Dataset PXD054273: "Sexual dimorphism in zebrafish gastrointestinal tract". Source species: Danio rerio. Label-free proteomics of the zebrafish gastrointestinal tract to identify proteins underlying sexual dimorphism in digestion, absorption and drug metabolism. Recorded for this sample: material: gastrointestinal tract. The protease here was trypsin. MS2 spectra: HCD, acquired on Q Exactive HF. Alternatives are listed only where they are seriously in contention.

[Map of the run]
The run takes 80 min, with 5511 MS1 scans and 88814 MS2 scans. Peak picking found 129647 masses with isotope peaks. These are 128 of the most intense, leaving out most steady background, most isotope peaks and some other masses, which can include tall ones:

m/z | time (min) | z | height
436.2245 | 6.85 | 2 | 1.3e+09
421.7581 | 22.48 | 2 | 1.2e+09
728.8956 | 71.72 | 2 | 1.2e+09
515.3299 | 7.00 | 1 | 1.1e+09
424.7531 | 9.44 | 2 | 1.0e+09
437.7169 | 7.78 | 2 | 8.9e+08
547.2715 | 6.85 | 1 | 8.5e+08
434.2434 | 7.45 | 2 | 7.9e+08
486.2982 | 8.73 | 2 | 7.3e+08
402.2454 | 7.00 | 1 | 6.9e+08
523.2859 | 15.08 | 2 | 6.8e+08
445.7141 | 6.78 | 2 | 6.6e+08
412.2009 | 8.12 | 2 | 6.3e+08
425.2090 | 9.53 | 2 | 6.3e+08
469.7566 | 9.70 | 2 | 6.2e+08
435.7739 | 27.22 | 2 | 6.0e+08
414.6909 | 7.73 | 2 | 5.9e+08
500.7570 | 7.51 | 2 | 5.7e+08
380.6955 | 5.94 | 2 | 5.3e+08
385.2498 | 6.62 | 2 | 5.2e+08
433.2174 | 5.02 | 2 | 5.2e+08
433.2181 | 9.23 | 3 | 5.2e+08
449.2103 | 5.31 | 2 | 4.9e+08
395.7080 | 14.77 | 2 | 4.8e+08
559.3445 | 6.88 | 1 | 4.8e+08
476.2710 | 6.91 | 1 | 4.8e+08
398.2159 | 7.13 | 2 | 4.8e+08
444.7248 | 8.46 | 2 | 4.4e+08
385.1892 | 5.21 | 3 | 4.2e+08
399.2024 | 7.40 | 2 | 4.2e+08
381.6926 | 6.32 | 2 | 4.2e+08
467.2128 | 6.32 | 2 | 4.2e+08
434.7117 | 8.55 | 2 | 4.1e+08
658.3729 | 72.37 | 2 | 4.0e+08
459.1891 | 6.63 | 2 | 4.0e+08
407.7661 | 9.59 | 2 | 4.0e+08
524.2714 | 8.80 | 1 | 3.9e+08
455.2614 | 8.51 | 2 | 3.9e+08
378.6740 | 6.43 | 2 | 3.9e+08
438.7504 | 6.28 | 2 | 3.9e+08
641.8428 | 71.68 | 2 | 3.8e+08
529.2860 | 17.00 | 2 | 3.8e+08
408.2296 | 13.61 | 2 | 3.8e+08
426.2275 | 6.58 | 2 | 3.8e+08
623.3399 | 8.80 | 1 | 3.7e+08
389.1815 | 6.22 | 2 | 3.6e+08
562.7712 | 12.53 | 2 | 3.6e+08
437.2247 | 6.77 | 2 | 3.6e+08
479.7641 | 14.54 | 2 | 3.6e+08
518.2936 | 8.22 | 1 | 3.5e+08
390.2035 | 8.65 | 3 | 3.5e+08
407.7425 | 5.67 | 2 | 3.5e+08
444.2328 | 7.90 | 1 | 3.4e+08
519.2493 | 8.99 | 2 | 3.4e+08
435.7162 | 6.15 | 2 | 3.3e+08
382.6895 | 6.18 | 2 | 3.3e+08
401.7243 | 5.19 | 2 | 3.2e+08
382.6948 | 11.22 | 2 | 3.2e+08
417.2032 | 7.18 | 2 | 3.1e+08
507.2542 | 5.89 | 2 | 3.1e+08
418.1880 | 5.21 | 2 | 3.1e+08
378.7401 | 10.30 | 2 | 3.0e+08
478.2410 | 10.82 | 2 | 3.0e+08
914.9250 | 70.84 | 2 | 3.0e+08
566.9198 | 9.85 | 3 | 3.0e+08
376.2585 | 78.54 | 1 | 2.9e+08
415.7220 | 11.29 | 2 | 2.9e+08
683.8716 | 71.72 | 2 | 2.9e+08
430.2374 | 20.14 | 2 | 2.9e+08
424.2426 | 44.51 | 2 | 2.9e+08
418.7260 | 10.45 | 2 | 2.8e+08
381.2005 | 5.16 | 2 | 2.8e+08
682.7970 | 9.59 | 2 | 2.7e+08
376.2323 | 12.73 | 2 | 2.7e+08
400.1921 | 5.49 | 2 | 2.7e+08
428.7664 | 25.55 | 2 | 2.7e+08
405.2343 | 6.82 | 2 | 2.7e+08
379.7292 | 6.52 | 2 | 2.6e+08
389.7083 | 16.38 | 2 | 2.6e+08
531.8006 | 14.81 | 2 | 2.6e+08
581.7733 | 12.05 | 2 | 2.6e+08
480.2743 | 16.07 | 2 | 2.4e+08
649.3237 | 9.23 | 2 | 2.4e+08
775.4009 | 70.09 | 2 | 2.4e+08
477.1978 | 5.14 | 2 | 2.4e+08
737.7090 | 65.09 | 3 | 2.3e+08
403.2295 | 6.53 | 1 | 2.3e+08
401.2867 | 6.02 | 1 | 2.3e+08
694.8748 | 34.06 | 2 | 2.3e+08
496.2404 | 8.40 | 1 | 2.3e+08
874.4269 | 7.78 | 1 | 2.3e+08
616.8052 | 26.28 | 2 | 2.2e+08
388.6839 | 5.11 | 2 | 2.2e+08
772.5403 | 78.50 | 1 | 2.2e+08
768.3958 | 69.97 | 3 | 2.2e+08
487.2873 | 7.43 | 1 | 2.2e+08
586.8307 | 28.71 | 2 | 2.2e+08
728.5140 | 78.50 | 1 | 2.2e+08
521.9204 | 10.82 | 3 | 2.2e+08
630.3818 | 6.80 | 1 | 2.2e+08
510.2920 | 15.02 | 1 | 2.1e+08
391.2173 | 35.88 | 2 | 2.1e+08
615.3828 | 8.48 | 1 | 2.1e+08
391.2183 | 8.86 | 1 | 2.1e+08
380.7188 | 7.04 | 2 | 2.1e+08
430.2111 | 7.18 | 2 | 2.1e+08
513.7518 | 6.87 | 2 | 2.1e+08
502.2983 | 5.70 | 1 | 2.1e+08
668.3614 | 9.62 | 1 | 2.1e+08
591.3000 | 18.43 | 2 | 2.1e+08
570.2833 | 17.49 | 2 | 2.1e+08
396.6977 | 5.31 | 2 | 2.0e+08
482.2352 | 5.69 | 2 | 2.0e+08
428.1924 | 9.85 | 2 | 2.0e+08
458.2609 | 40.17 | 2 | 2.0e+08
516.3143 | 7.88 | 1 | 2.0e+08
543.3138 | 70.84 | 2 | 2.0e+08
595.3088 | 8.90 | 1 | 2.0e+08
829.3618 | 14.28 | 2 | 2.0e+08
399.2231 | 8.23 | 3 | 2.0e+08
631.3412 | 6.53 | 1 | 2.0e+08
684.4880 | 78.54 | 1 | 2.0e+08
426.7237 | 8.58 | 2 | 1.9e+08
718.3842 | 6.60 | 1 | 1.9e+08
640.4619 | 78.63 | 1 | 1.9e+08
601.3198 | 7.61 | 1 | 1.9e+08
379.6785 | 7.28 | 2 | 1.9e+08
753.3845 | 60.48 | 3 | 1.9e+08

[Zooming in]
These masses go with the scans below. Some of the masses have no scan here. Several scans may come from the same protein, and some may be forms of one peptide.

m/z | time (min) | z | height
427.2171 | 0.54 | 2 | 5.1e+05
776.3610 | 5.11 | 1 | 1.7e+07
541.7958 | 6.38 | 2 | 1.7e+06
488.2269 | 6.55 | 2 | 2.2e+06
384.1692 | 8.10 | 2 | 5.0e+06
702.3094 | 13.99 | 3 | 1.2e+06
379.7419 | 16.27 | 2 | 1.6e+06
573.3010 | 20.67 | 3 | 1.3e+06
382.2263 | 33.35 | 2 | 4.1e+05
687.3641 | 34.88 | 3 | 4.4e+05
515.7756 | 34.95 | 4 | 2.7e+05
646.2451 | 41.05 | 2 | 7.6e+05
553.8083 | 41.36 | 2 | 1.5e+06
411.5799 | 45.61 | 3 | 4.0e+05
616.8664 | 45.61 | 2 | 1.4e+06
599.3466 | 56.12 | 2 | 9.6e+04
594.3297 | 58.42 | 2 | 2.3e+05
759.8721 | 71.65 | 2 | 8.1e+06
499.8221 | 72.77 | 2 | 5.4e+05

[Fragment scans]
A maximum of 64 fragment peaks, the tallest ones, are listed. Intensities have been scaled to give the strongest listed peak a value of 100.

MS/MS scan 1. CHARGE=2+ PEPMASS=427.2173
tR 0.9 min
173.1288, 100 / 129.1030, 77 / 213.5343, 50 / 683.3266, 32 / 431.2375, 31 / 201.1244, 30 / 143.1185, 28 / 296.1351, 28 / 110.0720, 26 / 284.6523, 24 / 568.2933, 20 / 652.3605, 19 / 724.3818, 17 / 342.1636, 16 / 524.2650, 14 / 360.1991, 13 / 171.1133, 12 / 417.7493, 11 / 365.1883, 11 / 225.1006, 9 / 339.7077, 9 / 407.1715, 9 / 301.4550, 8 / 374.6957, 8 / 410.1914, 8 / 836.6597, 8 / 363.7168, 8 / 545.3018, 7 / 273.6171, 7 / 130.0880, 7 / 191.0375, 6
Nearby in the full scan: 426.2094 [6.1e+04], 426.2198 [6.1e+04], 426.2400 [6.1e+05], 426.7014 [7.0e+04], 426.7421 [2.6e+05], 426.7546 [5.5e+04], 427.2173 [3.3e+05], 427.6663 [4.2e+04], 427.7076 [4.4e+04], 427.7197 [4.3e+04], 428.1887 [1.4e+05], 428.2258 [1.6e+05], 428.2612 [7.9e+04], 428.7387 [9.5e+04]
What it could be:
- AVDHAANR: 95%
From: Very long-chain specific acyl-CoA dehydrogenase, mitochondrial (acadvl, A0AB32TU96)
Marked peaks:
110.0720,immonium H
143.1185,a(2)
171.1133,b(2)
284.6523,y(5)^2+
342.1636,y(6)^2+
360.1991,y(3)
431.2375,y(4)
568.2933,y(5)
683.3266,y(6)

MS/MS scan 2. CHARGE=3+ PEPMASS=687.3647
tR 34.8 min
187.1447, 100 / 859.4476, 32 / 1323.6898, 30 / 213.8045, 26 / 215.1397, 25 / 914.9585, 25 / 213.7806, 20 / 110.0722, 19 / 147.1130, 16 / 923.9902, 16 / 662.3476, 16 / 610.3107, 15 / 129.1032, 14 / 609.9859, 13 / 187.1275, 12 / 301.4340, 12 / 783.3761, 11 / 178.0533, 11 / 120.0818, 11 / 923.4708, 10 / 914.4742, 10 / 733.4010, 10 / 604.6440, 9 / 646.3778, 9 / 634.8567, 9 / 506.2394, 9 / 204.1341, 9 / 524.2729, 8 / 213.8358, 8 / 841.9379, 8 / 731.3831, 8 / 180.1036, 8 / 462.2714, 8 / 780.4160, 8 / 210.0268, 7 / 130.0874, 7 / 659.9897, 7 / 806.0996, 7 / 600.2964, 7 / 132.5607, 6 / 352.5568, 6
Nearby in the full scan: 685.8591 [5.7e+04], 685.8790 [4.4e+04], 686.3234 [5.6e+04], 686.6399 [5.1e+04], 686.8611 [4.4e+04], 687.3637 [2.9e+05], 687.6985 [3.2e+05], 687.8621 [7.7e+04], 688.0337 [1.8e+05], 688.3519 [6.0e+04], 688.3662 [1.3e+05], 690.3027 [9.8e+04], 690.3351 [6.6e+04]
What it could be:
- TLQGTVHPELNHSGELTVK: 90%
From: Very long-chain specific acyl-CoA dehydrogenase, mitochondrial (acadvl, A0AB32TU96)
Marked peaks:
110.0722,immonium H
129.1032,y(1)-18
130.0874,y(1)-17
147.1130,y(1)
187.1447,a(2)
215.1397,b(2)
646.3778,y(6)
662.3476,y(12)^2+
733.4010,y(7)
780.4160,y(14)^2+
859.4476,y(16)^2+
914.4742,y(17)-18^2+
914.9585,y(17)-17^2+
923.4708,y(17)^2+
1323.6898,y(12)

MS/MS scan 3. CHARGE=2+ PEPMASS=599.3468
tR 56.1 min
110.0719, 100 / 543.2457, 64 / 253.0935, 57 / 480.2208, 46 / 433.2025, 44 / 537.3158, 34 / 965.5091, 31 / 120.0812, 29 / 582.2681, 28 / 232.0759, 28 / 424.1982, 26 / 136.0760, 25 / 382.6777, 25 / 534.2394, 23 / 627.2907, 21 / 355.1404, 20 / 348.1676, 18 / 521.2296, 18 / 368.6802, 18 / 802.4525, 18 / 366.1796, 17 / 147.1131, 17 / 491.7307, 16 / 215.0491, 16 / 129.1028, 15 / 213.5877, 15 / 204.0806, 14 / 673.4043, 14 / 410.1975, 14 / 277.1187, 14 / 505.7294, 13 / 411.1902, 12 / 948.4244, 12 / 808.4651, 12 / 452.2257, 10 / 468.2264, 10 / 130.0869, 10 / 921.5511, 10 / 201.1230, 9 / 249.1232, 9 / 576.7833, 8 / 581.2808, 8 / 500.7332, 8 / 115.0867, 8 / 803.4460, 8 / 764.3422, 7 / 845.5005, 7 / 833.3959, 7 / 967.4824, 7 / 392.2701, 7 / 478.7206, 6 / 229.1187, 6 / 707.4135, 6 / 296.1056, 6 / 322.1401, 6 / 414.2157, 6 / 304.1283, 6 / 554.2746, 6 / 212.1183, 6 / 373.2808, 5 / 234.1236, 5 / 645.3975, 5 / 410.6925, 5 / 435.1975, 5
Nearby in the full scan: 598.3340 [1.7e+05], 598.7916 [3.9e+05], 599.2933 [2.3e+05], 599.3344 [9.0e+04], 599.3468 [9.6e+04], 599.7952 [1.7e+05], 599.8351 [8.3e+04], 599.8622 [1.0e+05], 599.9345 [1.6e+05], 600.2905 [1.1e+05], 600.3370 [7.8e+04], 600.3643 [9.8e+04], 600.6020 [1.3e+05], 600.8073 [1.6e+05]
What it could be:
- (-17.03)-QQISLATQVVK: 60%
From: T-complex protein 1 subunit epsilon (cct5, Q6NVI6), if the peptide is right
Marked peaks:
129.1028,y(1)-18
130.0869,y(1)-17
147.1131,y(1)
645.3975,y(6)
845.5005,y(8)

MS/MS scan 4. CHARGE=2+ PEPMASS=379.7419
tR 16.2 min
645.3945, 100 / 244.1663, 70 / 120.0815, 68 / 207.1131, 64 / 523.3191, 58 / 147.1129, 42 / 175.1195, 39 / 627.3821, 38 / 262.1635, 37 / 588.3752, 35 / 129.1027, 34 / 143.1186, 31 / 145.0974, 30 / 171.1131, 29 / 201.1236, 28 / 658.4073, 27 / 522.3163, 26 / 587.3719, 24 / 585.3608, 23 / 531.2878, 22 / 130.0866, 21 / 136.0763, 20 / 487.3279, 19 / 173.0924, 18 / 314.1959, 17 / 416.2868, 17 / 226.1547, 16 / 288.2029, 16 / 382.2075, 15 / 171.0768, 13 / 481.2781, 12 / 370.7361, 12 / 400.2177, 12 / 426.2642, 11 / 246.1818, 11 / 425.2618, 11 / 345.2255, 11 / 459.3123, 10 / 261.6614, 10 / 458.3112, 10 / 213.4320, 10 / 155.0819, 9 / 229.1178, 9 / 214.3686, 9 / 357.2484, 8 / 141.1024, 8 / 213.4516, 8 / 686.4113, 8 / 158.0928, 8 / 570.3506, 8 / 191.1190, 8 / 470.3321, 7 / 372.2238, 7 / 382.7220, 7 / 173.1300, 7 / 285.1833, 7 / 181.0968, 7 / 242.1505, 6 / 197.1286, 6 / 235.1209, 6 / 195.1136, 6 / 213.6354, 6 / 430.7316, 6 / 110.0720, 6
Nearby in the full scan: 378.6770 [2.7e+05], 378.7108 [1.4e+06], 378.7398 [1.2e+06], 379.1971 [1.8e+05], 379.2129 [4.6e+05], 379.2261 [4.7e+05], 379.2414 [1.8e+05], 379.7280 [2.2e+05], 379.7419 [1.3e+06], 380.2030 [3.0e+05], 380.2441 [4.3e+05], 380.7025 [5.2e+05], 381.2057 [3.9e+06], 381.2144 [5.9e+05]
What it could be:
- LGTAGLVK: 99%
From: T-complex protein 1 subunit epsilon (cct5, Q6NVI6)
Marked peaks:
129.1027,y(1)-18
130.0866,y(1)-17
143.1186,a(2)
147.1129,y(1)
171.1131,b(2)
242.1505,internal-AGL
244.1663,y(5)^2+
246.1818,y(2)
314.1959,y(7)-18^2+
370.7361,p-18^2+
372.2238,a(5)
382.2075,b(5)-18
400.2177,b(5)
416.2868,y(4)
487.3279,y(5)
588.3752,y(6)
627.3821,y(7)-18
645.3945,y(7)

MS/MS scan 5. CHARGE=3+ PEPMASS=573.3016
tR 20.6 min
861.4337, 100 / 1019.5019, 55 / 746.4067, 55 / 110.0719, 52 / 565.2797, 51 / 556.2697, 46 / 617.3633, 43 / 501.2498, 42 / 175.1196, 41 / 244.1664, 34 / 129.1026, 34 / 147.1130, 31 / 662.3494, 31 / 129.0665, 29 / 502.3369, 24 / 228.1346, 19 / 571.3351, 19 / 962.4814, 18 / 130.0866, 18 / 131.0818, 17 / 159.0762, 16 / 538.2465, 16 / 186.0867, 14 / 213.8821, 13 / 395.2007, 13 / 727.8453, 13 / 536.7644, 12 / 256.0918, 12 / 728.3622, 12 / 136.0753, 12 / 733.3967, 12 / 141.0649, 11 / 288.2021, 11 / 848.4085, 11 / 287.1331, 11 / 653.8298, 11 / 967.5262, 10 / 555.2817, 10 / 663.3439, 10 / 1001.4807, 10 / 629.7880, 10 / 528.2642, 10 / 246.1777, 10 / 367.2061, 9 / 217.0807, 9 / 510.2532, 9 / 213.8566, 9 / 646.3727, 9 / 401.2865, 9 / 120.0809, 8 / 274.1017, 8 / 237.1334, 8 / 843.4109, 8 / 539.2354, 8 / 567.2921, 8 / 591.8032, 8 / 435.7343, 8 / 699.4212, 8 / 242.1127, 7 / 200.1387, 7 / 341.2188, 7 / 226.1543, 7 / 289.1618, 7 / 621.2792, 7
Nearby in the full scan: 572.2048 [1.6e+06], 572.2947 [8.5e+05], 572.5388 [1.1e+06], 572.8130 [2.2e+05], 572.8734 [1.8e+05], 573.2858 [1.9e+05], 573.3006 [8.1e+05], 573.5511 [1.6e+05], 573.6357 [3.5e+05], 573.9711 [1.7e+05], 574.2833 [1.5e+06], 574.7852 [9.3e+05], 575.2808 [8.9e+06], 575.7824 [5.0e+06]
Compared with scan 2, this peptide measures about 342.19 Da lighter. The peaks in common include scan 2's y(1), y(6), y(7) and y(12)^2+.
What it could be:
- GTVHPELNHSGELTVK: 99%
From: Very long-chain specific acyl-CoA dehydrogenase, mitochondrial (acadvl, A0AB32TU96)
Marked peaks:
110.0719,immonium H
129.1026,y(1)-18
130.0866,y(1)-17
131.0818,a(2)
141.0649,b(2)-18
147.1130,y(1)
159.0762,b(2)
246.1777,y(2)
256.0918,internal-SGE-18
274.1017,internal-SGE
367.2061,y(7)^2+
395.2007,b(4)
435.7343,y(8)^2+
536.7644,b(10)^2+
556.2697,b(11)-18^2+
565.2797,b(11)^2+
567.2921,p-18^3+
571.3351,y(5)-18
621.2792,b(12)-17^2+
629.7880,b(12)^2+
646.3727,y(6)
653.8298,y(12)-17^2+
662.3494,y(12)^2+
727.8453,b(14)-18^2+
733.3967,y(7)
848.4085,b(8)

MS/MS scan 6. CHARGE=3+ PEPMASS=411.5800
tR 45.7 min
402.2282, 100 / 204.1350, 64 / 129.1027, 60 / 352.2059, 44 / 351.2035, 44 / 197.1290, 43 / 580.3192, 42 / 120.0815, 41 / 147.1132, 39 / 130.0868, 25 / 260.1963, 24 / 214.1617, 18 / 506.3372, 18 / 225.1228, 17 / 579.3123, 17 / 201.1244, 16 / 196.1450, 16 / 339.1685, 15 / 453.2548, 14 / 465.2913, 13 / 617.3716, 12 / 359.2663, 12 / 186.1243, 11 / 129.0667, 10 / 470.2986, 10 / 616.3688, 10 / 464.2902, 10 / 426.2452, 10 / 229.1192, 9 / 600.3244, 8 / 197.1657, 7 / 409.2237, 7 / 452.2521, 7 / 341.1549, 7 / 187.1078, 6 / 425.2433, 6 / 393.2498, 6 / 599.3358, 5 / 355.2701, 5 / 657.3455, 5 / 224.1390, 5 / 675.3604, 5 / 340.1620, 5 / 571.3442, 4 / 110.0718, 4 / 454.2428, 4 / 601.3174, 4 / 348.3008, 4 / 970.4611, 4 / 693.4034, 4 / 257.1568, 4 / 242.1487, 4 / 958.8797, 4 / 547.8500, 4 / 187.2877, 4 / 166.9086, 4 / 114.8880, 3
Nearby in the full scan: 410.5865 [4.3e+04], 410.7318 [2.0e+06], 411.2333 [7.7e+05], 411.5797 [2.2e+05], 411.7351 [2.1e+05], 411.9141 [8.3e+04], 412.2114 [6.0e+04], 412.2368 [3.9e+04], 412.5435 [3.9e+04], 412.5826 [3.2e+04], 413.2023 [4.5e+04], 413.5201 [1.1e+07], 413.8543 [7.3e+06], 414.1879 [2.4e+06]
What it could be:
- KIIDEQFVLK: 99%
From: Very long-chain specific acyl-CoA dehydrogenase, mitochondrial (acadvl, A0AB32TU96)
Marked peaks:
120.0815,immonium F
129.1027,y(1)-18
130.0868,y(1)-17
147.1132,y(1)
260.1963,y(2)
355.2701,b(3)
359.2663,y(3)
470.2986,b(4)
506.3372,y(4)
571.3442,a(5)
599.3358,b(5)
617.3716,y(5)-17

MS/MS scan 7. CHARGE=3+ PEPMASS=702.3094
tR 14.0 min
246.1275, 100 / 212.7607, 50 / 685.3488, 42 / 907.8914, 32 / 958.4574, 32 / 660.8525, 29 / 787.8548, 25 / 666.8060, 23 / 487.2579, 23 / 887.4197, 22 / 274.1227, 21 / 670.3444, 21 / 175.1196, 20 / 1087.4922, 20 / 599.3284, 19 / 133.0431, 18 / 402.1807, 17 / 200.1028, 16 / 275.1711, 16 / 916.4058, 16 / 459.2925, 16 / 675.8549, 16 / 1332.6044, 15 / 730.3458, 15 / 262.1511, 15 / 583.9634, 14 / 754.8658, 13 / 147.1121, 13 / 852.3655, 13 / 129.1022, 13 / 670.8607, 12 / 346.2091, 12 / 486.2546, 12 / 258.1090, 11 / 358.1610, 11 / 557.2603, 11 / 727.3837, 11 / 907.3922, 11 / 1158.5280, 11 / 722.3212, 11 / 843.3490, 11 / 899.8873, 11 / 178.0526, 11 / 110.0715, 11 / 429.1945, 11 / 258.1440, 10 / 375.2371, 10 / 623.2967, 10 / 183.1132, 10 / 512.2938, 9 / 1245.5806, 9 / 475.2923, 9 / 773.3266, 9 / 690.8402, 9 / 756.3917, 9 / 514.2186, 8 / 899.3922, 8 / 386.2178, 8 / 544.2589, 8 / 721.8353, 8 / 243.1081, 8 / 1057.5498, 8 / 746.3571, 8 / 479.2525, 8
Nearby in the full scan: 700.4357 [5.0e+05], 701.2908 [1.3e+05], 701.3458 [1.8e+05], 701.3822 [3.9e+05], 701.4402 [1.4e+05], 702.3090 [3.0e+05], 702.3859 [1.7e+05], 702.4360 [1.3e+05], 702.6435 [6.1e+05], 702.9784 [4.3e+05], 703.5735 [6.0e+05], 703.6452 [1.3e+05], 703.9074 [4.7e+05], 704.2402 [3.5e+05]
What it could be:
- C(+57.02)LQENQSSAEAC(+57.02)QSHLSR: 99%
From: Coiled-coil-helix-coiled-coil-helix domain containing 5 (chchd5, E7F5H1)
Marked peaks:
110.0715,immonium H
133.0431,a(1)
175.1196,y(1)
243.1081,internal-NQ
246.1275,a(2)
258.1090,internal-QE
262.1511,y(2)
274.1227,b(2)
375.2371,y(3)
402.1807,b(3)
512.2938,y(4)
544.2589,y(9)^2+
599.3284,y(5)
623.2967,y(11)^2+
666.8060,y(12)^2+
721.8353,y(13)-18^2+
722.3212,y(13)-17^2+
727.3837,y(6)
773.3266,b(6)
787.8548,y(14)^2+
852.3655,y(15)^2+
887.4197,y(7)
907.3922,y(16)-18^2+
907.8914,y(16)-17^2+
916.4058,y(16)^2+
958.4574,y(8)
1087.4922,y(9)
1158.5280,y(10)
1245.5806,y(11)
1332.6044,y(12)

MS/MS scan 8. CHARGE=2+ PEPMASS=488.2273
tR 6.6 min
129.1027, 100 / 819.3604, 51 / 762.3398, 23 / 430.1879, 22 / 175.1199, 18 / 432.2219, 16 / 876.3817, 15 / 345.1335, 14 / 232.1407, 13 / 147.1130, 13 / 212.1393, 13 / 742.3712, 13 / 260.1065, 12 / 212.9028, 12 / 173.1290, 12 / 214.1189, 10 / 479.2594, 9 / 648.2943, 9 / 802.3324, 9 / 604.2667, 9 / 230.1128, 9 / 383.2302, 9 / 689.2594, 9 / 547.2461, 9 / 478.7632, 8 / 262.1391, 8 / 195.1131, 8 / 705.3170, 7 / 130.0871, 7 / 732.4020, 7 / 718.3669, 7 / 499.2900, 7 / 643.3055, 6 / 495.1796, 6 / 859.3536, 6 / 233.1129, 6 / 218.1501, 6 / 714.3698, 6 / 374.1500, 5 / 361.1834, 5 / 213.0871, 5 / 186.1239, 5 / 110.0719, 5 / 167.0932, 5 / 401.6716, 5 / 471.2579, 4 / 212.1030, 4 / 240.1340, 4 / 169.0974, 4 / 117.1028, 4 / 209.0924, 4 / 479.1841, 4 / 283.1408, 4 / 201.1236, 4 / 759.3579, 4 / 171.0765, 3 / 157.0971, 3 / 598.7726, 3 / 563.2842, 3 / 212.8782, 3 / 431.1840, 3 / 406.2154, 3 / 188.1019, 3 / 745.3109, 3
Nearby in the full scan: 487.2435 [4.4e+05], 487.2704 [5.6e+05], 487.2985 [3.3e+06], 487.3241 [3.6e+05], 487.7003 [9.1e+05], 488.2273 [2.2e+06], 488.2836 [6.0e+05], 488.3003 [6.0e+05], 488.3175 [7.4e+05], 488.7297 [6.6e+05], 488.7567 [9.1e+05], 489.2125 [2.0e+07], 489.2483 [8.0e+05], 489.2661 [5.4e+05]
What it could be:
- VNNVDDSGR: 99%
From: Uncharacterized protein wipf3 isoform X1 (wipf3, A0AB32TA14)
Marked peaks:
175.1199,y(1)
186.1239,a(2)
209.0924,y(4)-17^2+
214.1189,b(2)
232.1407,y(2)
648.2943,y(6)
745.3109,y(7)-17
762.3398,y(7)
859.3536,y(8)-17
876.3817,y(8)

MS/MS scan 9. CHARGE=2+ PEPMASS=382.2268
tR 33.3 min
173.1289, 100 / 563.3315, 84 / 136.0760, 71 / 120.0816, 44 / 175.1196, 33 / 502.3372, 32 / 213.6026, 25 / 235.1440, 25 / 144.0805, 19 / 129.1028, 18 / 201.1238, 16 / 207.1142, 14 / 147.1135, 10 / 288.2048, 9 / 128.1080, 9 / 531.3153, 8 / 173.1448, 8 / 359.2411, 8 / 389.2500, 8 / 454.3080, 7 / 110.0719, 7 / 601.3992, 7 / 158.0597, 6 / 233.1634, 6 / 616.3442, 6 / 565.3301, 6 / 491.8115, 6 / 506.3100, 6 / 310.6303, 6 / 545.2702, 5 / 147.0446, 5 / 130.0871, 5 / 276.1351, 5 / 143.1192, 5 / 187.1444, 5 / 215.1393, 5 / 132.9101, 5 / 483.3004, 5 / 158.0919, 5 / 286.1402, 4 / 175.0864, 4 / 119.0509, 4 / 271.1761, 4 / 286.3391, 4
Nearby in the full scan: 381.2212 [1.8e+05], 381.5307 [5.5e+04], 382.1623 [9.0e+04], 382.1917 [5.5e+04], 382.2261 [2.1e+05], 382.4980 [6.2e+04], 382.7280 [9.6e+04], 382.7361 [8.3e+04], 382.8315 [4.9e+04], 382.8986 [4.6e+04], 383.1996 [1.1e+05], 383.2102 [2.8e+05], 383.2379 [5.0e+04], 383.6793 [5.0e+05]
What it could be:
- TVGFALR: 99%
From: Nucleolar MIF4G domain-containing protein 1 (nom1, Q1LY17)
Marked peaks:
120.0816,immonium F
158.0919,y(1)-17
173.1289,a(2)
175.1196,y(1)
201.1238,b(2)
271.1761,y(2)-17
276.1351,internal-GFA
288.2048,y(2)
359.2411,y(3)
506.3100,y(4)
563.3315,y(5)

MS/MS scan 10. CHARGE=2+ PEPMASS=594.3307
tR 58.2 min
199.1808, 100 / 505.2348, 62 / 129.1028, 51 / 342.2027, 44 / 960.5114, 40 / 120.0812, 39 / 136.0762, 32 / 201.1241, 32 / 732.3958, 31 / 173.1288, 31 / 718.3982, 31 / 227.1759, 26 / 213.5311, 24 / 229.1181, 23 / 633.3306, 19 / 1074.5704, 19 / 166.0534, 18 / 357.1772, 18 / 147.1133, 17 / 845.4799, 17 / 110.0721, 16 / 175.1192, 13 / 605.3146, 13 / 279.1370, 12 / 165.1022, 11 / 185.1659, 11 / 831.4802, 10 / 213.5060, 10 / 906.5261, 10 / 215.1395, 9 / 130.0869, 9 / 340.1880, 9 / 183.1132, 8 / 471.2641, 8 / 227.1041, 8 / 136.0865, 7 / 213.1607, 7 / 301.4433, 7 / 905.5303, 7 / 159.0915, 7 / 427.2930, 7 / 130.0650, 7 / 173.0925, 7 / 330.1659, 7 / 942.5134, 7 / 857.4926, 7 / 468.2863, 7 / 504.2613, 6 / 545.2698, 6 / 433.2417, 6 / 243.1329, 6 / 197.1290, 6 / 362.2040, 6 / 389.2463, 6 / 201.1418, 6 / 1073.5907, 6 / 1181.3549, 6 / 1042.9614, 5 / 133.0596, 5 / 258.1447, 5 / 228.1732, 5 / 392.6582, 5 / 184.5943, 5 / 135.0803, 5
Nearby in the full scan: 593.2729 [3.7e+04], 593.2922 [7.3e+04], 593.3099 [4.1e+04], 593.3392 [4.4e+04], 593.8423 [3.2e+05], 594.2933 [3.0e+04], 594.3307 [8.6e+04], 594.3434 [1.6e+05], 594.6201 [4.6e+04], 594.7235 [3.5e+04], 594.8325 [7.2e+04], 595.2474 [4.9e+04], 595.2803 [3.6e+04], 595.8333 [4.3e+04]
What it could be:
- IDQILTDLEK: 99%
From: Ethanolamine-phosphate phospho-lyase (etnppl, Q7SY54)
Marked peaks:
129.1028,y(1)-18
130.0869,y(1)-17
147.1133,y(1)
201.1241,a(2)
229.1181,b(2)
258.1447,y(2)-18
330.1659,internal-LTD
357.1772,b(3)
471.2641,y(8)-18^2+
504.2613,y(4)
605.3146,y(5)
718.3982,y(6)
831.4802,y(7)
942.5134,y(8)-17
1074.5704,y(9)

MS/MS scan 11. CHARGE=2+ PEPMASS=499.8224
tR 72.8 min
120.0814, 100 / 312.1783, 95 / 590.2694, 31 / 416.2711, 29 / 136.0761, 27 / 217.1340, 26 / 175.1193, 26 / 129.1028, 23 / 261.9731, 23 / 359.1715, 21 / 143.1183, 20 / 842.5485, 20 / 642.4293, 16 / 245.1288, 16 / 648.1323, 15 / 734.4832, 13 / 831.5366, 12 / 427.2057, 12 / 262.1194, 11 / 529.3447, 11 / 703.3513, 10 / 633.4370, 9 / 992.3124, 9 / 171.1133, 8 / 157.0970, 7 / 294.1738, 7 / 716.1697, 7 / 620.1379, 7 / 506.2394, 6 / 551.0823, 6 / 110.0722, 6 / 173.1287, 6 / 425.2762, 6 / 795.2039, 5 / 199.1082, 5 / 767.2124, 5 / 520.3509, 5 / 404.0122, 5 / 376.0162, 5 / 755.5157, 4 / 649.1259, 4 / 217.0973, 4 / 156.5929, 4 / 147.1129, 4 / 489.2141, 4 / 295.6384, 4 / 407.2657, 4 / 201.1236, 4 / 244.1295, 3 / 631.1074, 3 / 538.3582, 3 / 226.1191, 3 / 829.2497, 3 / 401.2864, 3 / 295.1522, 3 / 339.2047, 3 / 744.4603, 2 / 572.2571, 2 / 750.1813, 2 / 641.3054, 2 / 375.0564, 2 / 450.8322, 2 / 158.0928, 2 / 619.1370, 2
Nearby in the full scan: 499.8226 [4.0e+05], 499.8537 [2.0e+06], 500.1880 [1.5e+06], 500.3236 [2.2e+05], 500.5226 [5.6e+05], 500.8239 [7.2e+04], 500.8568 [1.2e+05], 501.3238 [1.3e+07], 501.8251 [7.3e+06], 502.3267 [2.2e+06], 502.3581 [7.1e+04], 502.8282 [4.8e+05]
What it could be:
- GVSLLQLLR: 99%
From: Uncharacterized protein isoform X1 (si:dkey-192p21.6, A0AC58H1L7)
Marked peaks:
129.1028,a(2)
157.0970,b(2)
158.0928,y(1)-17
175.1193,y(1)
226.1191,b(3)-18
244.1295,b(3)
339.2047,b(4)-18
401.2864,y(3)
529.3447,y(4)
642.4293,y(5)
755.5157,y(6)
842.5485,y(7)

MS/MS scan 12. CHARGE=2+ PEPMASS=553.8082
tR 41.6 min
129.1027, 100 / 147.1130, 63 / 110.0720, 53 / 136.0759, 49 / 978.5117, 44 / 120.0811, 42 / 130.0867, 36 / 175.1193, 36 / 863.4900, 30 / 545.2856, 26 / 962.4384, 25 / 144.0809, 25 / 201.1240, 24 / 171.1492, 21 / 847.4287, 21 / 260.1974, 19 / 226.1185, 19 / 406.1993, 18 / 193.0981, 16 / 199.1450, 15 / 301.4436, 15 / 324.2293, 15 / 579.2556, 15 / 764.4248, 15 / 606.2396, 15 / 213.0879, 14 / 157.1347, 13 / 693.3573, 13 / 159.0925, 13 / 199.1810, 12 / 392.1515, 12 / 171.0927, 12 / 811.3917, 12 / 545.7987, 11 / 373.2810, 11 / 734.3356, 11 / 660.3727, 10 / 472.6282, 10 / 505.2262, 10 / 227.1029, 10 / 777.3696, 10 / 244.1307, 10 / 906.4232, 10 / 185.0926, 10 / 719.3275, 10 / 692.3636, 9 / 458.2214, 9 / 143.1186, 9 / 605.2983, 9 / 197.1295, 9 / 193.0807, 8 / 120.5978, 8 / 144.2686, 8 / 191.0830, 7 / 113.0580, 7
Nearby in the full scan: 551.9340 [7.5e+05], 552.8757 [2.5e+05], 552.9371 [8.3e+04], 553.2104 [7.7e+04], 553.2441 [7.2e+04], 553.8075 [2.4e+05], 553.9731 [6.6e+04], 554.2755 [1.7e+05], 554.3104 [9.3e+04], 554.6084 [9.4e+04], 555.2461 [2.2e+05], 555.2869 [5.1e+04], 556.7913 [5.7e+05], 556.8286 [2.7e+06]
What it could be:
- KDVDFELIK: 99%
From: T-complex protein 1 subunit epsilon (cct5, Q6NVI6)
Marked peaks:
120.0811,immonium F
129.1027,y(1)-18
130.0867,y(1)-17
147.1130,y(1)
226.1185,b(2)-18
227.1029,b(2)-17
244.1307,b(2)
260.1974,y(2)
373.2810,y(3)
458.2214,b(4)
545.2856,p-17^2+
605.2983,b(5)
734.3356,b(6)
764.4248,y(6)
847.4287,b(7)
863.4900,y(7)
978.5117,y(8)

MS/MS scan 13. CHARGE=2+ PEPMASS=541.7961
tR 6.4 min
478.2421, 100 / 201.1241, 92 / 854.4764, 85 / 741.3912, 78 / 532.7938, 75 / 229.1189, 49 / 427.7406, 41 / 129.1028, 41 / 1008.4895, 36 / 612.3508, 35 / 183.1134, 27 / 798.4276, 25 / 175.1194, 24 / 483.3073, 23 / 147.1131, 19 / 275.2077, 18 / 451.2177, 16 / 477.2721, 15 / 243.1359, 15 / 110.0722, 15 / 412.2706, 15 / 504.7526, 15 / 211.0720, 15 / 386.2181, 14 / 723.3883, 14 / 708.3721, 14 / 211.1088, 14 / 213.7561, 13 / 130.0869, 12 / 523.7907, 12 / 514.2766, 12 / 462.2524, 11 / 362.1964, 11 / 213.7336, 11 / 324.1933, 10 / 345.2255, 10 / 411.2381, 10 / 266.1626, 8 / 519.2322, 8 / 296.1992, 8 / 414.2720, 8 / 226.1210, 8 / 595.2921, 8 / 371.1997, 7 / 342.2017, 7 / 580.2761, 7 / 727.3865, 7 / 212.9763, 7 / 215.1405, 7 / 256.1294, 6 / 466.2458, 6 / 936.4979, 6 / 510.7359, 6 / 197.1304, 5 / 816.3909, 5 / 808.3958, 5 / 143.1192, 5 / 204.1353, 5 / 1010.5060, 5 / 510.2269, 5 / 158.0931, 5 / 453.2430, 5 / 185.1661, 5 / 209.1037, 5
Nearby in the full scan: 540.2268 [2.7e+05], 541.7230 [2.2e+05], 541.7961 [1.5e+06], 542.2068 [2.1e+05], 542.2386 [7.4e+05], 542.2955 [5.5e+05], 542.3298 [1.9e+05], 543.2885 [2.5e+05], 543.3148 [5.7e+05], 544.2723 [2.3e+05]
What it could be:
- EVIEEAHKK: 99%
From: Ethanolamine-phosphate phospho-lyase (etnppl, Q7SY54)
Marked peaks:
110.0722,immonium H
129.1028,y(1)-18
130.0869,y(1)-17
147.1131,y(1)
201.1241,a(2)
209.1037,internal-AH
211.1088,b(2)-18
215.1405,internal-IE-28
229.1189,b(2)
243.1359,internal-IE
266.1626,internal-HK
275.2077,y(2)
324.1933,b(3)-18
342.2017,b(3)
362.1964,y(6)-18^2+
371.1997,y(6)^2+
412.2706,y(3)
427.7406,y(7)^2+
453.2430,b(4)-18
466.2458,internal-EAHK
477.2721,y(8)^2+
483.3073,y(4)
532.7938,p-18^2+
612.3508,y(5)
723.3883,y(6)-18
741.3912,y(6)
808.3958,b(7)
854.4764,y(7)

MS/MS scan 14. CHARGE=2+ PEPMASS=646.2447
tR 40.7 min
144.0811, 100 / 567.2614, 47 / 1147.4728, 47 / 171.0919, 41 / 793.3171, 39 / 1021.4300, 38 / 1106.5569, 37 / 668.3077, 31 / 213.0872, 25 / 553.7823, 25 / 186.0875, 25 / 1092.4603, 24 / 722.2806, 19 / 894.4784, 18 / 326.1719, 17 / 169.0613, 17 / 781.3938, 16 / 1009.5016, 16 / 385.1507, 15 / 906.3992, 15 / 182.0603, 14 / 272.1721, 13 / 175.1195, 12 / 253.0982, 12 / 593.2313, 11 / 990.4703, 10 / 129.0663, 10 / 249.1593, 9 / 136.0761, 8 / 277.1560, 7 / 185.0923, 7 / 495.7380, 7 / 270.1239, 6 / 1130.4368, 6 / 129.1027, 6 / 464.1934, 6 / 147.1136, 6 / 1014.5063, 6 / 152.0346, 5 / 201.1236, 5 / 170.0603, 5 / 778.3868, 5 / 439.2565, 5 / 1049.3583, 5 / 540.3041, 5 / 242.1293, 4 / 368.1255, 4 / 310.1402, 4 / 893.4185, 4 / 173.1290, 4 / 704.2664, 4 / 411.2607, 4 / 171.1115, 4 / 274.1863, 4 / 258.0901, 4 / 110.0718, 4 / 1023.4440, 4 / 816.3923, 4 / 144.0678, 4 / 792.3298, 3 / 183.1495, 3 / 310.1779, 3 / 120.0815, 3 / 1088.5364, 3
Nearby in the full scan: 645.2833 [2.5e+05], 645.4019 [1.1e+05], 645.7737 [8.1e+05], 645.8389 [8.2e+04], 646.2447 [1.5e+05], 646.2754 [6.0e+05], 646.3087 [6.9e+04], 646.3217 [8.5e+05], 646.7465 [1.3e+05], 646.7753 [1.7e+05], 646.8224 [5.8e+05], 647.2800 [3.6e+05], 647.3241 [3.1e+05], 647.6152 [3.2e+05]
What it could be: unassigned
Seems to contain ions of: GQPDLLTPC(+57.02)YK/2 at m/z 646.32, with y(1) 147.1136, b(2) 186.0875, y(2) 310.1779, y(4) 567.2614, y(5) 668.3077, y(6) 781.3938, y(7) 894.4784, y(8) 1009.5016, y(9) 1106.5569

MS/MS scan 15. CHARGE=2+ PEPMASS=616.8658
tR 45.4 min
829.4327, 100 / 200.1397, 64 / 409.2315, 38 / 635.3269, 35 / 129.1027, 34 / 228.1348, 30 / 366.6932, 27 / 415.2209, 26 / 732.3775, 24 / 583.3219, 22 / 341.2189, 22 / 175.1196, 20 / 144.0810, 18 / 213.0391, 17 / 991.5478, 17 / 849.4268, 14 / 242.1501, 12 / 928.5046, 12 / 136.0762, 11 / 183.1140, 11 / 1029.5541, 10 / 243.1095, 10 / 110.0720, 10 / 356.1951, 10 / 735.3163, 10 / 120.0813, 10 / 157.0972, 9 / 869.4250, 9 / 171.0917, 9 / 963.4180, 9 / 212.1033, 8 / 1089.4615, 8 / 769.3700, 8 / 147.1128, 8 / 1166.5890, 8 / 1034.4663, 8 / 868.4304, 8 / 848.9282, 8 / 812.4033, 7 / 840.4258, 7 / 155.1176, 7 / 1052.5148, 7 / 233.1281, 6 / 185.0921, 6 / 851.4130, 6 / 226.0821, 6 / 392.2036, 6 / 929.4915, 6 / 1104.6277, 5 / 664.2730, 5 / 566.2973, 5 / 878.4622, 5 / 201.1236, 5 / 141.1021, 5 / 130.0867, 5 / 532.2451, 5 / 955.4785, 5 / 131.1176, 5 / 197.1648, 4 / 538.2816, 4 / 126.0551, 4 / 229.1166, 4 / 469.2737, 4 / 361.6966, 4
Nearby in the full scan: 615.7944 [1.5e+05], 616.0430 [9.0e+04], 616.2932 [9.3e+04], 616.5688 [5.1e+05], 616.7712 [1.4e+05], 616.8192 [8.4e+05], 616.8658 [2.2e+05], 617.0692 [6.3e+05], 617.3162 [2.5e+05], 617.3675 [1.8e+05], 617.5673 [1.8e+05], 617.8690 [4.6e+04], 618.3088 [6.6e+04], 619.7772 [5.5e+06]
What it could be:
- KIIDEQFVLK: 90%
From: Very long-chain specific acyl-CoA dehydrogenase, mitochondrial (acadvl, A0AB32TU96)
Marked peaks:
120.0813,immonium F
129.1027,y(1)-18
130.0867,y(1)-17
147.1128,y(1)
878.4622,y(7)
991.5478,y(8)
1104.6277,y(9)
Likely co-fragmented peptide: NLLQNPSPYGVNHTVPPPEPHR/4 at m/z 616.57, with y(1) 175.1196, b(2) 228.1348, b(3) 341.2189, y(3) 409.2315, b(4) 469.2737, b(5) 583.3219, y(5) 635.3269, y(6) 732.3775, y(7) 829.4327, y(8) 928.5046, y(9) 1029.5541

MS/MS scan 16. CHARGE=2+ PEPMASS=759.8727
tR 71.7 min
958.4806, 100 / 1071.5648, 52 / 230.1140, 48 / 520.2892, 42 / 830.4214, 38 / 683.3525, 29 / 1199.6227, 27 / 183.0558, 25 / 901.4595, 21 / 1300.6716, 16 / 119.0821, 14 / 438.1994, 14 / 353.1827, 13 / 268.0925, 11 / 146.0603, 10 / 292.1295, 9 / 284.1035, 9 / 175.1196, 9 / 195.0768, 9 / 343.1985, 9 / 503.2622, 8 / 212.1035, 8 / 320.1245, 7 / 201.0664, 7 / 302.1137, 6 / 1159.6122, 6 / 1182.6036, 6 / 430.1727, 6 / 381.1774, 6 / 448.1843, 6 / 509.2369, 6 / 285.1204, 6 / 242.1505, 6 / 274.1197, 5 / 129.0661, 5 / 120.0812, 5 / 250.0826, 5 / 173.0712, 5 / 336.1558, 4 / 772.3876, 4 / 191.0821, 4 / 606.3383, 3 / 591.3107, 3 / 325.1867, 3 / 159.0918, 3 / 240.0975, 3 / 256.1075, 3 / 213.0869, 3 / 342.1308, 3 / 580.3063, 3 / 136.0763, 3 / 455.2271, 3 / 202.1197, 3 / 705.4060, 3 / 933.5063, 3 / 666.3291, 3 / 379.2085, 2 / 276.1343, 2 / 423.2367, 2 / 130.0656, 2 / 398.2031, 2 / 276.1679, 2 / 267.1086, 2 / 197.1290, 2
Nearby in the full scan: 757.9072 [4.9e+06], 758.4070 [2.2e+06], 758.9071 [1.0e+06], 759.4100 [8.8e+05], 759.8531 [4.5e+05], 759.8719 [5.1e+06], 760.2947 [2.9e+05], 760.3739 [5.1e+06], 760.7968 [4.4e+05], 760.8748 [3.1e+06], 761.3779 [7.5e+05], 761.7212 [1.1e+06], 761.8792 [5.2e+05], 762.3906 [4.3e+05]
What it could be:
- ETEPEDLVNIFGR: 90%
From: Nucleolar MIF4G domain-containing protein 1 (nom1, Q1LY17)
Marked peaks:
120.0812,immonium F
175.1196,y(1)
213.0869,b(2)-18
342.1308,b(3)-18
379.2085,y(3)
580.3063,y(10)^2+
606.3383,y(5)
705.4060,y(6)
933.5063,y(8)
1159.6122,y(10)

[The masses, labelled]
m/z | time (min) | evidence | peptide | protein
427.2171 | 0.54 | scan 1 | AVDHAANR | acadvl
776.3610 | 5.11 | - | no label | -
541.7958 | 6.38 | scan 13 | EVIEEAHKK | etnppl
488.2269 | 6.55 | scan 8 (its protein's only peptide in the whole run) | VNNVDDSGR | wipf3 (rests on one peptide)
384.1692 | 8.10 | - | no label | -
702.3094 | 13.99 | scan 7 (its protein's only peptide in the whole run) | C(+57.02)LQENQSSAEAC(+57.02)QSHLSR | chchd5 (rests on one peptide)
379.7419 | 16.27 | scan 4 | LGTAGLVK | cct5
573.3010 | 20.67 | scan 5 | GTVHPELNHSGELTVK | acadvl
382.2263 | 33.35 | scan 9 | TVGFALR | nom1
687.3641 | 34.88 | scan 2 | TLQGTVHPELNHSGELTVK | acadvl
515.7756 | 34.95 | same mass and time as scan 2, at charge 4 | TLQGTVHPELNHSGELTVK | acadvl
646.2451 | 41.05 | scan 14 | no label | -
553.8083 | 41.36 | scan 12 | KDVDFELIK | cct5
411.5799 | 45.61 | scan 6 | KIIDEQFVLK | acadvl
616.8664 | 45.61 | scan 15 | KIIDEQFVLK | acadvl
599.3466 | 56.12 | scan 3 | (-17.03)-QQISLATQVVK (uncertain) | cct5, if the peptide is right
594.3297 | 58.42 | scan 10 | IDQILTDLEK | etnppl
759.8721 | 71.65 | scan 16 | ETEPEDLVNIFGR | nom1
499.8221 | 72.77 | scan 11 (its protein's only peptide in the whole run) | GVSLLQLLR | si:dkey-192p21.6 (rests on one peptide)

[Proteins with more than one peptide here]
- Scans 1, 2, 5, 6 and 15: 4 peptides of Very long-chain specific acyl-CoA dehydrogenase, mitochondrial (acadvl, A0AB32TU96). These scans cover residues 364-371, 525-543 and 562-571 of its 659 residues.
- Scans 4 and 12: 2 peptides of T-complex protein 1 subunit epsilon (cct5, Q6NVI6). These scans cover residues 202-210 and 353-360 of its 541 residues. Scan 3 may belong here too.
- Scans 9 and 16: 2 peptides of Nucleolar MIF4G domain-containing protein 1 (nom1, Q1LY17). These scans cover residues 481-487 and 765-777 of its 835 residues.
- Scans 10 and 13: 2 peptides of Ethanolamine-phosphate phospho-lyase (etnppl, Q7SY54). These scans cover residues 197-205 and 431-440 of its 492 residues.